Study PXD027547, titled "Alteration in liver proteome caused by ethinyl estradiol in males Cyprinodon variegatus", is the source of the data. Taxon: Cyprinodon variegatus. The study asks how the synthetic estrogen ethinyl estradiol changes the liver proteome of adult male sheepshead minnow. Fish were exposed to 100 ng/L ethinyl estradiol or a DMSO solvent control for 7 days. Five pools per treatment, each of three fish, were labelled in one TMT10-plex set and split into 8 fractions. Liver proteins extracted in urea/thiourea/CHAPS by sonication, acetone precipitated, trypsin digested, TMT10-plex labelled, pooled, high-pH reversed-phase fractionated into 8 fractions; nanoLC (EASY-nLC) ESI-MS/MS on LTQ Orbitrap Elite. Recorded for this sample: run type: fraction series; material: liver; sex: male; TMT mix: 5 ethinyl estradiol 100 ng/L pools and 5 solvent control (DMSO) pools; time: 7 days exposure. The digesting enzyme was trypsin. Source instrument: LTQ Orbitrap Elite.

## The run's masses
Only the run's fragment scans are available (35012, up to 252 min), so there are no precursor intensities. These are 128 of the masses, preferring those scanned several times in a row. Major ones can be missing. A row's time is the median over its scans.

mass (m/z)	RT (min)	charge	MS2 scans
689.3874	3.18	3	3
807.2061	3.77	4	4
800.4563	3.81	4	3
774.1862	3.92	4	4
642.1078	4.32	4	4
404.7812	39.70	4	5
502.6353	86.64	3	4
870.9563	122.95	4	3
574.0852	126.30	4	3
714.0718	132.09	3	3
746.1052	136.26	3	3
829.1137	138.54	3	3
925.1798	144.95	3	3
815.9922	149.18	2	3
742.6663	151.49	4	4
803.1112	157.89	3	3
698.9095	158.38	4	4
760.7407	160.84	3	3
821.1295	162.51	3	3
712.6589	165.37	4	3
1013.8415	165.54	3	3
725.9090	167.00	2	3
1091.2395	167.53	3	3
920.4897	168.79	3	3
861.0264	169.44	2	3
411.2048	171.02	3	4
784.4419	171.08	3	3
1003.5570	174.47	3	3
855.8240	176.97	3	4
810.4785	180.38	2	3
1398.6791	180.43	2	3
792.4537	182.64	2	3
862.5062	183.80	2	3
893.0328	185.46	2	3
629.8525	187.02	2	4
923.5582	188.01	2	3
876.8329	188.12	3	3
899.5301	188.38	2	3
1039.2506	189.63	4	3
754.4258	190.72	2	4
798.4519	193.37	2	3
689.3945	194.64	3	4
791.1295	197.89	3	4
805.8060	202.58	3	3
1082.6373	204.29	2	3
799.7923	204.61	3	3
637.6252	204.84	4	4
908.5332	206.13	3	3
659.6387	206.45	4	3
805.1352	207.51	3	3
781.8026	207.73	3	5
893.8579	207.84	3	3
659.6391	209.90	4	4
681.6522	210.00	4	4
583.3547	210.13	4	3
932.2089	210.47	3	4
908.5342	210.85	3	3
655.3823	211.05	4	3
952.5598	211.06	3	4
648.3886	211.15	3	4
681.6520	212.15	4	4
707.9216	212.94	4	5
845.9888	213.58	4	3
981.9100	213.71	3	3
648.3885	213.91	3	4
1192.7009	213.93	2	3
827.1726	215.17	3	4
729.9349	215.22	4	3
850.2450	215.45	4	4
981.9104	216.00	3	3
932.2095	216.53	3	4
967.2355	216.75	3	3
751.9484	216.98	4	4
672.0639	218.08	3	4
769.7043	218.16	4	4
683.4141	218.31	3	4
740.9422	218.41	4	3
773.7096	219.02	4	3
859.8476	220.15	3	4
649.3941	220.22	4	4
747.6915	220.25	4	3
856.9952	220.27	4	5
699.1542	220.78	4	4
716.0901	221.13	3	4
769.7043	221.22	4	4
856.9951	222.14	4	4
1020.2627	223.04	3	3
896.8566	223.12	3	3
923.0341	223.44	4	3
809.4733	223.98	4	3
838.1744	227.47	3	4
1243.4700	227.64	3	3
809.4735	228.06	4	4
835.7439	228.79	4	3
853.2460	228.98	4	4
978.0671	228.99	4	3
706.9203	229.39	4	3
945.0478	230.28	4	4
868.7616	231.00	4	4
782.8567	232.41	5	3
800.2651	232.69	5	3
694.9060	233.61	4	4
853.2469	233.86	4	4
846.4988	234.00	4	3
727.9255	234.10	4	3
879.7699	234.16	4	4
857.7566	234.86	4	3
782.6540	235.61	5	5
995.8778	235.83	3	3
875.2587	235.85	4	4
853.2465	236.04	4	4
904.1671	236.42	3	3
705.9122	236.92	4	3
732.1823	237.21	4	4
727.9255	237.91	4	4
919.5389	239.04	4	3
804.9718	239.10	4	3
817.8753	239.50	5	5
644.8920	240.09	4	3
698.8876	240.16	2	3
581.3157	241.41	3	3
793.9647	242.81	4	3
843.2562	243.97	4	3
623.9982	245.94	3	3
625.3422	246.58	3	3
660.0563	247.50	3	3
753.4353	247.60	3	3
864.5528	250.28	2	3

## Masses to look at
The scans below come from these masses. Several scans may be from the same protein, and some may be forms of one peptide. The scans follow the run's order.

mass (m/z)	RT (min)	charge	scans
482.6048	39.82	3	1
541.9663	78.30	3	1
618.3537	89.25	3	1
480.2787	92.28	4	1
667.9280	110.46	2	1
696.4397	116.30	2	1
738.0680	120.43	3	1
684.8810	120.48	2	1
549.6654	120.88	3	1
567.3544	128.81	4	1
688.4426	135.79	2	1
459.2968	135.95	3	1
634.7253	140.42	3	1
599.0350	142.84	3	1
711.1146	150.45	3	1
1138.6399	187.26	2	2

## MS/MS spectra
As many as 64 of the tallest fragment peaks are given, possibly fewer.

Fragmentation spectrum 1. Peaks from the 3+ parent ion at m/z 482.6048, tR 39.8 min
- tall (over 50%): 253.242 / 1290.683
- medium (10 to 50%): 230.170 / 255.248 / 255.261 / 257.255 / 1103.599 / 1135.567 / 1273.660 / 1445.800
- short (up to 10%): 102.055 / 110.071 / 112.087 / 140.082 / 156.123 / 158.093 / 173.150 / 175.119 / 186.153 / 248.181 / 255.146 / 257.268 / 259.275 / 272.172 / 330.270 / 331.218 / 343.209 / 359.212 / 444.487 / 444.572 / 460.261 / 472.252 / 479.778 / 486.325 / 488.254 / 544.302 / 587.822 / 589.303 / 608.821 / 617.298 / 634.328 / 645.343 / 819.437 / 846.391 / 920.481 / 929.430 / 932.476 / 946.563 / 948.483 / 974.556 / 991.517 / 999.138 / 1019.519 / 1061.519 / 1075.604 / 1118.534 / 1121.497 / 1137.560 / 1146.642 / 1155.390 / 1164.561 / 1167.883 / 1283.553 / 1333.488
Possible identities:
#1 [+229.1629]-EEEK[+229.1629]EAPR (secure)
Peak assignments: {"102.055": "imm. E", "112.087": "imm. R-NH3", "158.093": "y1-NH3", "175.119": "y1", "230.170": "whole tag", "255.146": "y2-NH3", "272.172": "y2", "331.218": "a1", "343.209": "y3", "359.212": "b1", "460.261": "a2", "472.252": "y4", "479.778": "y6 2+", "488.254": "b2", "544.302": "y7 2+", "587.822": "b6 2+", "589.303": "a3", "617.298": "b3", "946.563": "a4", "974.556": "b4", "1075.604": "a5", "1103.599": "b5", "1445.800": "precursor"}

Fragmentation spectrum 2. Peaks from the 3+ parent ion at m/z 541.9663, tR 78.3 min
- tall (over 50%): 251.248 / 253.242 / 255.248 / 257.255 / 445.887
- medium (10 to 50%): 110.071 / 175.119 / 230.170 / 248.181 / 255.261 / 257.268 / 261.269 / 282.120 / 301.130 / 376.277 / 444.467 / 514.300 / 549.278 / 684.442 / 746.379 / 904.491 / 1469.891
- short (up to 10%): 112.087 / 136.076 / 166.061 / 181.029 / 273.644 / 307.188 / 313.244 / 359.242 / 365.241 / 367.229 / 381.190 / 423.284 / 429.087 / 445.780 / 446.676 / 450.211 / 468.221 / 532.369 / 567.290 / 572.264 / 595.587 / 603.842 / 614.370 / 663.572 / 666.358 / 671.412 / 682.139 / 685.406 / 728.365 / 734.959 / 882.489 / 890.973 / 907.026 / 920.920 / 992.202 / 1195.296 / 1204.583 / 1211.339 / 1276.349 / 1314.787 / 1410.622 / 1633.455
Possible identities:
#1 SGHVSVVIVGGTGDLAR (probable)
Peak assignments: {"110.071": "imm. H", "112.087": "imm. R-NH3", "175.119": "y1", "282.120": "b3", "359.242": "y3", "381.190": "b4", "450.211": "b5-H2O", "468.221": "b5", "549.278": "b6-H2O", "567.290": "b6", "666.358": "b7", "728.365": "y8-H2O", "746.379": "y8"}

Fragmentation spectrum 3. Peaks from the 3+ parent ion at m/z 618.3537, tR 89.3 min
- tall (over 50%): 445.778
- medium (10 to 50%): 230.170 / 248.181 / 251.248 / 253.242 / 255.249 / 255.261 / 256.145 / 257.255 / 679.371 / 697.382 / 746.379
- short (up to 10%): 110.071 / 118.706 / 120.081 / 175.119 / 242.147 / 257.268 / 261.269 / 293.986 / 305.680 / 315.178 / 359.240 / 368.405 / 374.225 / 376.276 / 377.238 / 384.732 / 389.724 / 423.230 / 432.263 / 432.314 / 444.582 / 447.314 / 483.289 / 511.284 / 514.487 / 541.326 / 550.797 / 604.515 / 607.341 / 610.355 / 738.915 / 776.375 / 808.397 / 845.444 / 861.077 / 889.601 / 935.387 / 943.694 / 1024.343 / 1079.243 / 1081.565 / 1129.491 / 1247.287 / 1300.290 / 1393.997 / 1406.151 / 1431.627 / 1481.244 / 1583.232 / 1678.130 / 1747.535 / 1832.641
Compared with scan 2, this peptide measures about 229.16 Da heavier. Shared peaks include scan 2's y1, y3 and y8. Shifted by that mass: scan 2's b3 to 511.284, b4 to 610.355, b5 to 697.382.
Possible identities:
#1 [+229.1629]-SGHVSVVIVGGTGDLAR (secure)
Peak assignments: {"110.071": "imm. H", "175.119": "y1", "230.170": "whole tag", "256.145": "b3 2+", "305.680": "b4 2+", "359.240": "y3", "374.225": "b2", "389.724": "b6-H2O 2+", "423.230": "y9 2+", "483.289": "a3", "511.284": "b3", "610.355": "b4", "679.371": "b5-H2O", "697.382": "b5", "746.379": "y8", "845.444": "y9"}

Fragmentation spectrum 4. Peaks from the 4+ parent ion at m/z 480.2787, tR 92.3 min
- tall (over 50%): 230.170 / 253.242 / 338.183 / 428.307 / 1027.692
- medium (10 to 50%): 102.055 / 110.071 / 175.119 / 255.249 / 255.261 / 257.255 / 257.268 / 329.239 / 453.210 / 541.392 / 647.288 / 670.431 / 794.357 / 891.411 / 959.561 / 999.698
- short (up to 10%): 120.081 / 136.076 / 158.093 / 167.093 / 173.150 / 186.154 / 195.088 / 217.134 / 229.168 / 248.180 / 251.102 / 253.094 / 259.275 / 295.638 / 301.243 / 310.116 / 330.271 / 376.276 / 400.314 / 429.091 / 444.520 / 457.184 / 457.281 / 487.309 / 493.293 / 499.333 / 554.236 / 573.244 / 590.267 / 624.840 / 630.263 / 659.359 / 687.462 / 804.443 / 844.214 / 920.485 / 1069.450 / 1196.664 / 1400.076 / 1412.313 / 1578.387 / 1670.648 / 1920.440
Possible identities:
#1 [+229.1629]-VVLEK[+229.1629]PFGHDYR (secure)
Peak assignments: {"102.055": "imm. E", "110.071": "imm. H", "120.081": "imm. F", "136.076": "imm. Y", "158.093": "y1-NH3", "167.093": "internal GH-CO", "175.119": "y1", "195.088": "internal GH", "230.170": "whole tag", "253.094": "internal HD", "295.638": "y4 2+", "301.243": "a1", "310.116": "internal GHD", "329.239": "b1", "338.183": "y2", "400.314": "a2", "428.307": "b2", "453.210": "y3", "457.184": "internal FGHD", "487.309": "internal EK[+229.1629]", "541.392": "b3", "554.236": "internal PFGHD", "573.244": "y4-NH3", "590.267": "y4", "624.840": "y8 2+", "630.263": "y5-NH3", "647.288": "y5", "670.431": "b4", "794.357": "y6", "891.411": "y7", "999.698": "a5", "1027.692": "b5"}

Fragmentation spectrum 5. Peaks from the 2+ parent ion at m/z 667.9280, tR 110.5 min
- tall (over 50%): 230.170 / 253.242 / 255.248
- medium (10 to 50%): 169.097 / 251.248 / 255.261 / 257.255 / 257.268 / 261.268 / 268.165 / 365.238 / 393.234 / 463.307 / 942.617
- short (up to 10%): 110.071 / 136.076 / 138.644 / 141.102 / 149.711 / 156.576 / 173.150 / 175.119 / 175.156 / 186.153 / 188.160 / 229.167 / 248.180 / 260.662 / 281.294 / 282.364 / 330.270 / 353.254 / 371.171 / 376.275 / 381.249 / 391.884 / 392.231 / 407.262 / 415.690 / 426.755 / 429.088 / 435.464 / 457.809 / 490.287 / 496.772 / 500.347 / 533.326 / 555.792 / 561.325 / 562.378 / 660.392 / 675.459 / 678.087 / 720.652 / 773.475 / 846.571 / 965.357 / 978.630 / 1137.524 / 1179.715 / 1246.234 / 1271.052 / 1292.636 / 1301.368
Possible identities:
#1 [+229.1629]-YPAVLVSK[+229.1629] (secure)
Peak assignments: {"136.076": "imm. Y", "230.170": "whole tag", "268.165": "internal PAV", "365.238": "a1", "376.275": "y1", "381.249": "internal PAVL", "393.234": "b1", "463.307": "y2", "490.287": "b2", "533.326": "a3", "561.325": "b3", "562.378": "y3", "660.392": "b4", "675.459": "y4", "773.475": "b5", "942.617": "y7"}

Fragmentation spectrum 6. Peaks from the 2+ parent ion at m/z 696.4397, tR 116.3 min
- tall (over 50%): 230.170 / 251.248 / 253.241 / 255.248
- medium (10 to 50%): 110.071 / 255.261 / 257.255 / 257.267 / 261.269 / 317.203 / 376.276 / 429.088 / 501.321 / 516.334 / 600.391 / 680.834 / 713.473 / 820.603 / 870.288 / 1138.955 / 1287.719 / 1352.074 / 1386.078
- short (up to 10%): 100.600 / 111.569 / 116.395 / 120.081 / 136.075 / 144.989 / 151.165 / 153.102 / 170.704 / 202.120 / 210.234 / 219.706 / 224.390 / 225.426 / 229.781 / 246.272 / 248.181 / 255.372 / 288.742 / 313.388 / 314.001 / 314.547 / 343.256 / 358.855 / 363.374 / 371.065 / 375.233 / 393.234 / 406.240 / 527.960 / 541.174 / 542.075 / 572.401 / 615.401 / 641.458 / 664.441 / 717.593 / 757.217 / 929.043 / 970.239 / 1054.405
Possible identities:
#1 [+229.1629]-SIAVLVM[+15.9949]GK[+229.1629] (probable)
Peak assignments: {"230.170": "whole tag", "317.203": "b1", "376.276": "y1", "501.321": "b3", "516.334": "y3-CH4SO", "600.391": "b4", "615.401": "y4-CH4SO", "664.441": "precursor-CH4SO 2+", "713.473": "b5"}

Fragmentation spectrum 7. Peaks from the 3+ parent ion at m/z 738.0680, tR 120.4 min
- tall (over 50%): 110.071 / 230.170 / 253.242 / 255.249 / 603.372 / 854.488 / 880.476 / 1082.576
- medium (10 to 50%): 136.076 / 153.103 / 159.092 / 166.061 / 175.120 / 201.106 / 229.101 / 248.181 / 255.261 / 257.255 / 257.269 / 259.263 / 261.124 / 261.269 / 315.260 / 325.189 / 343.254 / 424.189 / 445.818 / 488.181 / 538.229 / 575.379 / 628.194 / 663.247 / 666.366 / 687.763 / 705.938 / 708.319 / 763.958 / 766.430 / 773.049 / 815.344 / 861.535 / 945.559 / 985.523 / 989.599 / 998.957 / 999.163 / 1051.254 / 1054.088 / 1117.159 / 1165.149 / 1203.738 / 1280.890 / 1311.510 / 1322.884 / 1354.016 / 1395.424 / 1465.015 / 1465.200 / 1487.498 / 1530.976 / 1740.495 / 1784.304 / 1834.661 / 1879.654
Possible identities:
#1 [+229.1629]-IPYYNIHPMPVQLNQR (secure)
Peak assignments: {"110.071": "imm. H", "136.076": "imm. Y", "175.120": "y1", "230.170": "whole tag", "315.260": "a1", "325.189": "internal PVQ", "343.254": "b1", "424.189": "internal PYY", "538.229": "internal PYYN", "575.379": "a3", "603.372": "b3", "666.366": "internal PMPVQL", "766.430": "b4", "854.488": "y7", "880.476": "b5", "985.523": "y8", "1082.576": "y9"}

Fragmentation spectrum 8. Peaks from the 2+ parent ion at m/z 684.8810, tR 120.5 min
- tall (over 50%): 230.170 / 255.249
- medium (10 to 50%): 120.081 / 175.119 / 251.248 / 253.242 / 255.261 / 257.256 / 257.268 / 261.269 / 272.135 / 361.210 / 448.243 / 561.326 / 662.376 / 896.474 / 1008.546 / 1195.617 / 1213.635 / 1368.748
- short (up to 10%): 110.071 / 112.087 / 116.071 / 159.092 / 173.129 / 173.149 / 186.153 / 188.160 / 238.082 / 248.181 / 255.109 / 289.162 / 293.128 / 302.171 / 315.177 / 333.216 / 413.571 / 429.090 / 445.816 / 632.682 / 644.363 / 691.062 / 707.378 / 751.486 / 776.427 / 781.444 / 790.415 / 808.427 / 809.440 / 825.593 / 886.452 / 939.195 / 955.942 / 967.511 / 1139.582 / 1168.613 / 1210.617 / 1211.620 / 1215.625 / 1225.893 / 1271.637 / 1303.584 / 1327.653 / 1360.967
Possible identities:
#1 [+229.1629]-MSLTFSAINR (secure)
Peak assignments: {"112.087": "imm. R-NH3", "120.081": "imm. F", "175.119": "y1", "230.170": "whole tag", "272.135": "y2-NH3", "289.162": "y2", "302.171": "internal SLT", "333.216": "a1", "361.210": "b1", "448.243": "b2", "561.326": "b3", "644.363": "b4-H2O", "662.376": "b4", "707.378": "y6", "781.444": "a5", "790.415": "y7-H2O", "808.427": "y7", "809.440": "b5", "896.474": "b6", "967.511": "b7", "1008.546": "y9", "1368.748": "precursor"}

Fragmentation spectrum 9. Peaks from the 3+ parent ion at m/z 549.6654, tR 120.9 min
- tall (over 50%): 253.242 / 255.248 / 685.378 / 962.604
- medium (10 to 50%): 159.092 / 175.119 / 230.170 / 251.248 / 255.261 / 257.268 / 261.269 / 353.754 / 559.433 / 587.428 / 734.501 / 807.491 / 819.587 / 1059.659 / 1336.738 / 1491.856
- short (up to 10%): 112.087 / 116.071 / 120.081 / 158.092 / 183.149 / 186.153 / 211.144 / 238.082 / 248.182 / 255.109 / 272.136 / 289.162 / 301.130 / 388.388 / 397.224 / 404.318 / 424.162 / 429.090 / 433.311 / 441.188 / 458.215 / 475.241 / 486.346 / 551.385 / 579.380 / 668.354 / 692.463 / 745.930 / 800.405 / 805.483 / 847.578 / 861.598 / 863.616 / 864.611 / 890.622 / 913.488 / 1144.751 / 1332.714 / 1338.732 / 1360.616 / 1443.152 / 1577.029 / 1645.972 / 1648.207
Possible identities:
#1 [+229.1629]-K[+229.1629]FLDPIWNR (secure)
Peak assignments: {"112.087": "imm. R-NH3", "120.081": "imm. F", "158.092": "y1-NH3", "159.092": "imm. W", "175.119": "y1", "183.149": "internal PI-CO", "211.144": "internal PI", "230.170": "whole tag", "272.136": "y2-NH3", "289.162": "y2", "301.130": "internal WN", "397.224": "internal PIW", "458.215": "y3-NH3", "475.241": "y3", "559.433": "a1", "587.428": "b1", "668.354": "y5-NH3", "685.378": "y5", "734.501": "b2", "800.405": "y6", "819.587": "a3", "847.578": "b3", "913.488": "y7", "962.604": "b4", "1059.659": "b5"}

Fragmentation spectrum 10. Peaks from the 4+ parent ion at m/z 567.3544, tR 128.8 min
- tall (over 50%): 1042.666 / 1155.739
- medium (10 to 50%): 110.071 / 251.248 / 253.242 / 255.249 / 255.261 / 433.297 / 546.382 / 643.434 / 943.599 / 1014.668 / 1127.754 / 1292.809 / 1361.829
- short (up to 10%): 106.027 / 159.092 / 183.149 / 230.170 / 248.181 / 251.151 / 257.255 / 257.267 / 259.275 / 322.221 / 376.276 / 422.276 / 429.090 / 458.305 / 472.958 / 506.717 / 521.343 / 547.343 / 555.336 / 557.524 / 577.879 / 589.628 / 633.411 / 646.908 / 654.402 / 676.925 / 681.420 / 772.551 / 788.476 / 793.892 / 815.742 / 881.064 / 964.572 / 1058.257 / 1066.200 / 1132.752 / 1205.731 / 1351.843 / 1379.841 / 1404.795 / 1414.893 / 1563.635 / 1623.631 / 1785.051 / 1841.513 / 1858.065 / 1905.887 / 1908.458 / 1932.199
Possible identities:
#1 [+229.1629]-NK[+229.1629]LEVLHSMLPLGK[+229.1629] (secure)
Peak assignments: {"110.071": "imm. H", "230.170": "whole tag", "251.151": "internal LH", "322.221": "y4 2+", "376.276": "y1", "433.297": "y2", "546.382": "y3", "643.434": "y4", "646.908": "b7 2+", "681.420": "b8-H2O 2+", "943.599": "b4", "1014.668": "a5", "1042.666": "b5", "1127.754": "a6", "1155.739": "b6", "1292.809": "b7", "1351.843": "a8", "1361.829": "b8-H2O", "1379.841": "b8"}

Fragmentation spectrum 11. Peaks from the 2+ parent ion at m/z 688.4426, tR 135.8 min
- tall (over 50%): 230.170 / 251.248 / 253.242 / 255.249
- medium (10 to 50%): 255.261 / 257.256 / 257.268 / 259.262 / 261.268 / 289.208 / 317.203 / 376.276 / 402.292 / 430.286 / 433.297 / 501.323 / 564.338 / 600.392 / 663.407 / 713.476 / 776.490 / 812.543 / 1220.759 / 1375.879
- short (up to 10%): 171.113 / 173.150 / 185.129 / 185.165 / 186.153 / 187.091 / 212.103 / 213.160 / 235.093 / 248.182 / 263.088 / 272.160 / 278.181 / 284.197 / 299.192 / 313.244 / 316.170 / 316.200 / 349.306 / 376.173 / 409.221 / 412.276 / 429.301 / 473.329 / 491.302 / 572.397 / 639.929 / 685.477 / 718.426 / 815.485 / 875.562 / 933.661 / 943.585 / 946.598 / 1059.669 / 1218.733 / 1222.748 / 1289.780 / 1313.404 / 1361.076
Against scan 6, this peptide measures about 15.99 Da lighter. Recurring here: scan 6's b1, b3, b4, b5 and y1.
Possible identities:
#1 [+229.1629]-SIAVLVMGK[+229.1629] (secure)
Peak assignments: {"230.170": "whole tag", "284.197": "internal IAV", "289.208": "a1", "317.203": "b1", "376.276": "y1", "402.292": "a2", "412.276": "b2-H2O", "430.286": "b2", "433.297": "y2", "473.329": "a3", "501.323": "b3", "564.338": "y3", "572.397": "a4", "600.392": "b4", "663.407": "y4", "685.477": "a5", "713.476": "b5", "776.490": "y5", "812.543": "b6", "875.562": "y6", "943.585": "b7", "946.598": "y7", "1375.879": "precursor"}

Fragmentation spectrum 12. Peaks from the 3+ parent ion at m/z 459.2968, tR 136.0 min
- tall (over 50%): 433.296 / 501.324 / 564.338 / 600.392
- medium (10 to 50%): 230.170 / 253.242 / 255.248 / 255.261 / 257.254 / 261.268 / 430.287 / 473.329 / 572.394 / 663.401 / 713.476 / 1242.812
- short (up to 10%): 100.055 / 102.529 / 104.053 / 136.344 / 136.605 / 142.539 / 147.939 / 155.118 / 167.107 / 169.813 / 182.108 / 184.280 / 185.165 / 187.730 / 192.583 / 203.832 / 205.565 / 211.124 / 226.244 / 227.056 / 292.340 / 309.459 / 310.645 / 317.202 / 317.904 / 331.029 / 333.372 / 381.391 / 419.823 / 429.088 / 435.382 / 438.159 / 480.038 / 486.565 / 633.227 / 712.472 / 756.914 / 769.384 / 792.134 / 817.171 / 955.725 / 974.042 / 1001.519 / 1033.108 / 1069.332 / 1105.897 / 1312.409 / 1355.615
The same neutral mass as scan 11, at another charge and at about the same time. The peaks in common include that scan's b1, b2, b3, b4, b5, y2, y3 and y4.
Possible identities:
#1 [+229.1629]-SIAVLVMGK[+229.1629] (secure)
Peak assignments: {"104.053": "imm. M", "230.170": "whole tag", "317.202": "b1", "430.287": "b2", "433.296": "y2", "473.329": "a3", "501.324": "b3", "564.338": "y3", "572.394": "a4", "600.392": "b4", "663.401": "y4", "713.476": "b5"}

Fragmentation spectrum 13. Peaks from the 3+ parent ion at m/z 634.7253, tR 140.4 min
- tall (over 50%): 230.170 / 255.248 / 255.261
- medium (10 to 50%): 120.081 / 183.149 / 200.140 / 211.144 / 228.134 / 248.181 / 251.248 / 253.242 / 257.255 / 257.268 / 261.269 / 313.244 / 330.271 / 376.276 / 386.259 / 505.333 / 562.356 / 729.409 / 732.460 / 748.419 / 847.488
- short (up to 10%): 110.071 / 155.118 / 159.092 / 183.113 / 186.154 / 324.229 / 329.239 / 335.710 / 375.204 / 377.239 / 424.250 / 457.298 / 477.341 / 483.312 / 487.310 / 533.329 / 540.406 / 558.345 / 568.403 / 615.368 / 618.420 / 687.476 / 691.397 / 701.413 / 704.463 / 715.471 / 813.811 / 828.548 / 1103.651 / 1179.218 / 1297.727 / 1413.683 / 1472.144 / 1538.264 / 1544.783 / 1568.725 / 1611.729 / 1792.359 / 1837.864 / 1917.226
Possible identities:
#1 NLFK[+229.1629]PLIVGEWK[+229.1629] (secure)
Peak assignments: {"120.081": "imm. F", "159.092": "imm. W", "200.140": "a2", "228.134": "b2", "230.170": "whole tag", "324.229": "internal PLI", "375.204": "b3", "376.276": "y1", "424.250": "y5 2+", "562.356": "y2", "568.403": "internal K[+229.1629]PL", "618.420": "internal LFK[+229.1629]", "691.397": "y3", "704.463": "a4", "715.471": "internal LFK[+229.1629]P", "732.460": "b4", "748.419": "y4", "847.488": "y5"}

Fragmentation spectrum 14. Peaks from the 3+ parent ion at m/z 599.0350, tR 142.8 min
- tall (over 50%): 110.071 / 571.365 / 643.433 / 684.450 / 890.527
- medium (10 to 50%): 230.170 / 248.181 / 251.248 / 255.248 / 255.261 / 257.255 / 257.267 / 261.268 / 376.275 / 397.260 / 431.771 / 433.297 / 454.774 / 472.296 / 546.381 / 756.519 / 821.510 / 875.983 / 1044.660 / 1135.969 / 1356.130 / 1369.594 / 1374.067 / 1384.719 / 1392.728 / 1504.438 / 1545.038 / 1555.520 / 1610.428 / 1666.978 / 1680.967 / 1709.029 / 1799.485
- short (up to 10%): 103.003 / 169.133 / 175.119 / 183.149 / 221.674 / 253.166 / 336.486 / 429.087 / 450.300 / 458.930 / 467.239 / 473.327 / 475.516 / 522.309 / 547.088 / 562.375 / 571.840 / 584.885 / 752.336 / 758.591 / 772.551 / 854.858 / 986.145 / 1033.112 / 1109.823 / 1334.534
Compared with scan 10, this peptide measures about 471.31 Da lighter. Shared peaks include scan 10's y1, y2, y3 and y4. Moved by the same mass: that scan's b4 to 472.296 (b2 here), b5 to 571.365 (b3 here), b6 to 684.450 (b4 here), b7 to 821.510 (b5 here).
Possible identities:
#1 [+229.1629]-LEVLHSMLPLGK[+229.1629] (secure)
Peak assignments: {"110.071": "imm. H", "230.170": "whole tag", "376.275": "y1", "433.297": "y2", "454.774": "b6 2+", "472.296": "b2", "546.381": "y3", "571.365": "b3", "643.433": "y4", "684.450": "b4", "756.519": "y5", "821.510": "b5", "890.527": "b6-H2O"}

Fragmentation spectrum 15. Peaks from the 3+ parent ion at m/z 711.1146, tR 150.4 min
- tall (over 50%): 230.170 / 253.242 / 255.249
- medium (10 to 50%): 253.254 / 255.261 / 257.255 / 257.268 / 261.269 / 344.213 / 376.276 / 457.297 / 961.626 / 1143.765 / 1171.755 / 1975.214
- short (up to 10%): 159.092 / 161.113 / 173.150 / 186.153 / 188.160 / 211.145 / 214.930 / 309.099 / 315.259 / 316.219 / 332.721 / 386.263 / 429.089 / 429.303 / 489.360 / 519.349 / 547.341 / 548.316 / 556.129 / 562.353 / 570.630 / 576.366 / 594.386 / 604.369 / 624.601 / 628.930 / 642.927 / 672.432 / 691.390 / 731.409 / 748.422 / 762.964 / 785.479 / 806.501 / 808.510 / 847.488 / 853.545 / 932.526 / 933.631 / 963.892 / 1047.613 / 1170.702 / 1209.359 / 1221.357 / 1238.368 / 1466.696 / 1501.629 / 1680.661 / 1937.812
Relative to scan 13, this peptide measures about 229.17 Da heavier. Shared peaks include scan 13's y1, y2, y3, y4 and y5. Shifted by that mass: scan 13's b2 to 457.297, b3 to 604.369, b4 to 961.626.
Possible identities:
#1 [+229.1629]-NLFK[+229.1629]PLIVGEWK[+229.1629] (secure)
Peak assignments: {"159.092": "imm. W", "230.170": "whole tag", "316.219": "a1", "344.213": "b1", "376.276": "y1", "429.303": "a2", "457.297": "b2", "562.353": "y2", "576.366": "a3", "604.369": "b3", "642.927": "b7 2+", "691.390": "y3", "748.422": "y4", "785.479": "b10 2+", "847.488": "y5", "933.631": "a4", "961.626": "b4", "1143.765": "a6", "1170.702": "y8", "1171.755": "b6"}

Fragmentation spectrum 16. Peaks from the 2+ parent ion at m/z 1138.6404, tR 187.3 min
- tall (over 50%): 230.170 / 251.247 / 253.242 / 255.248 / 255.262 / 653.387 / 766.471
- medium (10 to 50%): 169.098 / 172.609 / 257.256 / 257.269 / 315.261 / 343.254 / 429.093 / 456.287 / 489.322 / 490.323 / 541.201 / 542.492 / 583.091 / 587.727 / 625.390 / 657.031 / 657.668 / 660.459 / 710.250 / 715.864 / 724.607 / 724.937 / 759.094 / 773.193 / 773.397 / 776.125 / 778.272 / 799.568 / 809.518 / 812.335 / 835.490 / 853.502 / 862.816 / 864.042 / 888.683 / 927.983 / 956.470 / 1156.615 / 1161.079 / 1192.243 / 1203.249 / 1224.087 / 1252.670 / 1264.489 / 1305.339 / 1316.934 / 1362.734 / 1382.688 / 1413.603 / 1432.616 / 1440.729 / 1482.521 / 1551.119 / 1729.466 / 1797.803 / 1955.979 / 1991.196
Possible identities:
#1 [+229.1629]-LFYLSVPAFAYAGAAEK[+229.1629] (uncertain)
Peak assignments: {"230.170": "whole tag", "315.261": "a1", "343.254": "b1", "490.323": "b2", "625.390": "a3", "653.387": "b3", "766.471": "b4", "835.490": "b5-H2O", "853.502": "b5", "1156.615": "y9"}

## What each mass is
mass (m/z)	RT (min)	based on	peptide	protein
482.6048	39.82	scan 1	[+229.1629]-EEEK[+229.1629]EAPR	Hexose-6-phosphate dehydrogenase (glucose 1-dehydrogenase) (A0A3Q2CHZ9)
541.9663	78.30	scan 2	SGHVSVVIVGGTGDLAR	Hexose-6-phosphate dehydrogenase (glucose 1-dehydrogenase) (A0A3Q2CHZ9)
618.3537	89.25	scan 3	[+229.1629]-SGHVSVVIVGGTGDLAR	Hexose-6-phosphate dehydrogenase (glucose 1-dehydrogenase) (A0A3Q2CHZ9)
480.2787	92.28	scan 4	[+229.1629]-VVLEK[+229.1629]PFGHDYR	Hexose-6-phosphate dehydrogenase (glucose 1-dehydrogenase) (A0A3Q2CHZ9)
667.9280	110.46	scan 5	[+229.1629]-YPAVLVSK[+229.1629]	Hexose-6-phosphate dehydrogenase (glucose 1-dehydrogenase) (A0A3Q2CHZ9)
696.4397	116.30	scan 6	[+229.1629]-SIAVLVM[+15.9949]GK[+229.1629]	Hexose-6-phosphate dehydrogenase (glucose 1-dehydrogenase) (A0A3Q2CHZ9)
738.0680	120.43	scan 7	[+229.1629]-IPYYNIHPMPVQLNQR	Hexose-6-phosphate dehydrogenase (glucose 1-dehydrogenase) (A0A3Q2CHZ9)
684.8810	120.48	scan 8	[+229.1629]-MSLTFSAINR	Hexose-6-phosphate dehydrogenase (glucose 1-dehydrogenase) (A0A3Q2CHZ9)
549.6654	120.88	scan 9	[+229.1629]-K[+229.1629]FLDPIWNR	Hexose-6-phosphate dehydrogenase (glucose 1-dehydrogenase) (A0A3Q2CHZ9)
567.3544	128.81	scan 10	[+229.1629]-NK[+229.1629]LEVLHSMLPLGK[+229.1629]	Hexose-6-phosphate dehydrogenase (glucose 1-dehydrogenase) (A0A3Q2CHZ9)
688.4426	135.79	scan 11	[+229.1629]-SIAVLVMGK[+229.1629]	Hexose-6-phosphate dehydrogenase (glucose 1-dehydrogenase) (A0A3Q2CHZ9)
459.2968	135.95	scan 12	[+229.1629]-SIAVLVMGK[+229.1629]	Hexose-6-phosphate dehydrogenase (glucose 1-dehydrogenase) (A0A3Q2CHZ9)
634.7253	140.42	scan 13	NLFK[+229.1629]PLIVGEWK[+229.1629]	Hexose-6-phosphate dehydrogenase (glucose 1-dehydrogenase) (A0A3Q2CHZ9)
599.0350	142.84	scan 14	[+229.1629]-LEVLHSMLPLGK[+229.1629]	Hexose-6-phosphate dehydrogenase (glucose 1-dehydrogenase) (A0A3Q2CHZ9)
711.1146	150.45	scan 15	[+229.1629]-NLFK[+229.1629]PLIVGEWK[+229.1629]	Hexose-6-phosphate dehydrogenase (glucose 1-dehydrogenase) (A0A3Q2CHZ9)
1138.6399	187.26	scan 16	[+229.1629]-LFYLSVPAFAYAGAAEK[+229.1629] (uncertain)	Hexose-6-phosphate dehydrogenase (glucose 1-dehydrogenase) (A0A3Q2CHZ9), if the peptide is right

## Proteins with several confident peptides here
- Scans 1, 2, 3, 4, 5, 6, 7, 8, 9, 10, 11, 12, 13, 14 and 15: 11 peptides of Hexose-6-phosphate dehydrogenase (glucose 1-dehydrogenase) (A0A3Q2CHZ9). These scans cover residues 20-44, 175-186, 228-236, 297-310, 409-428, 645-660, 728-737 and 740-748 of its 790 residues. Scan 16 may belong here too.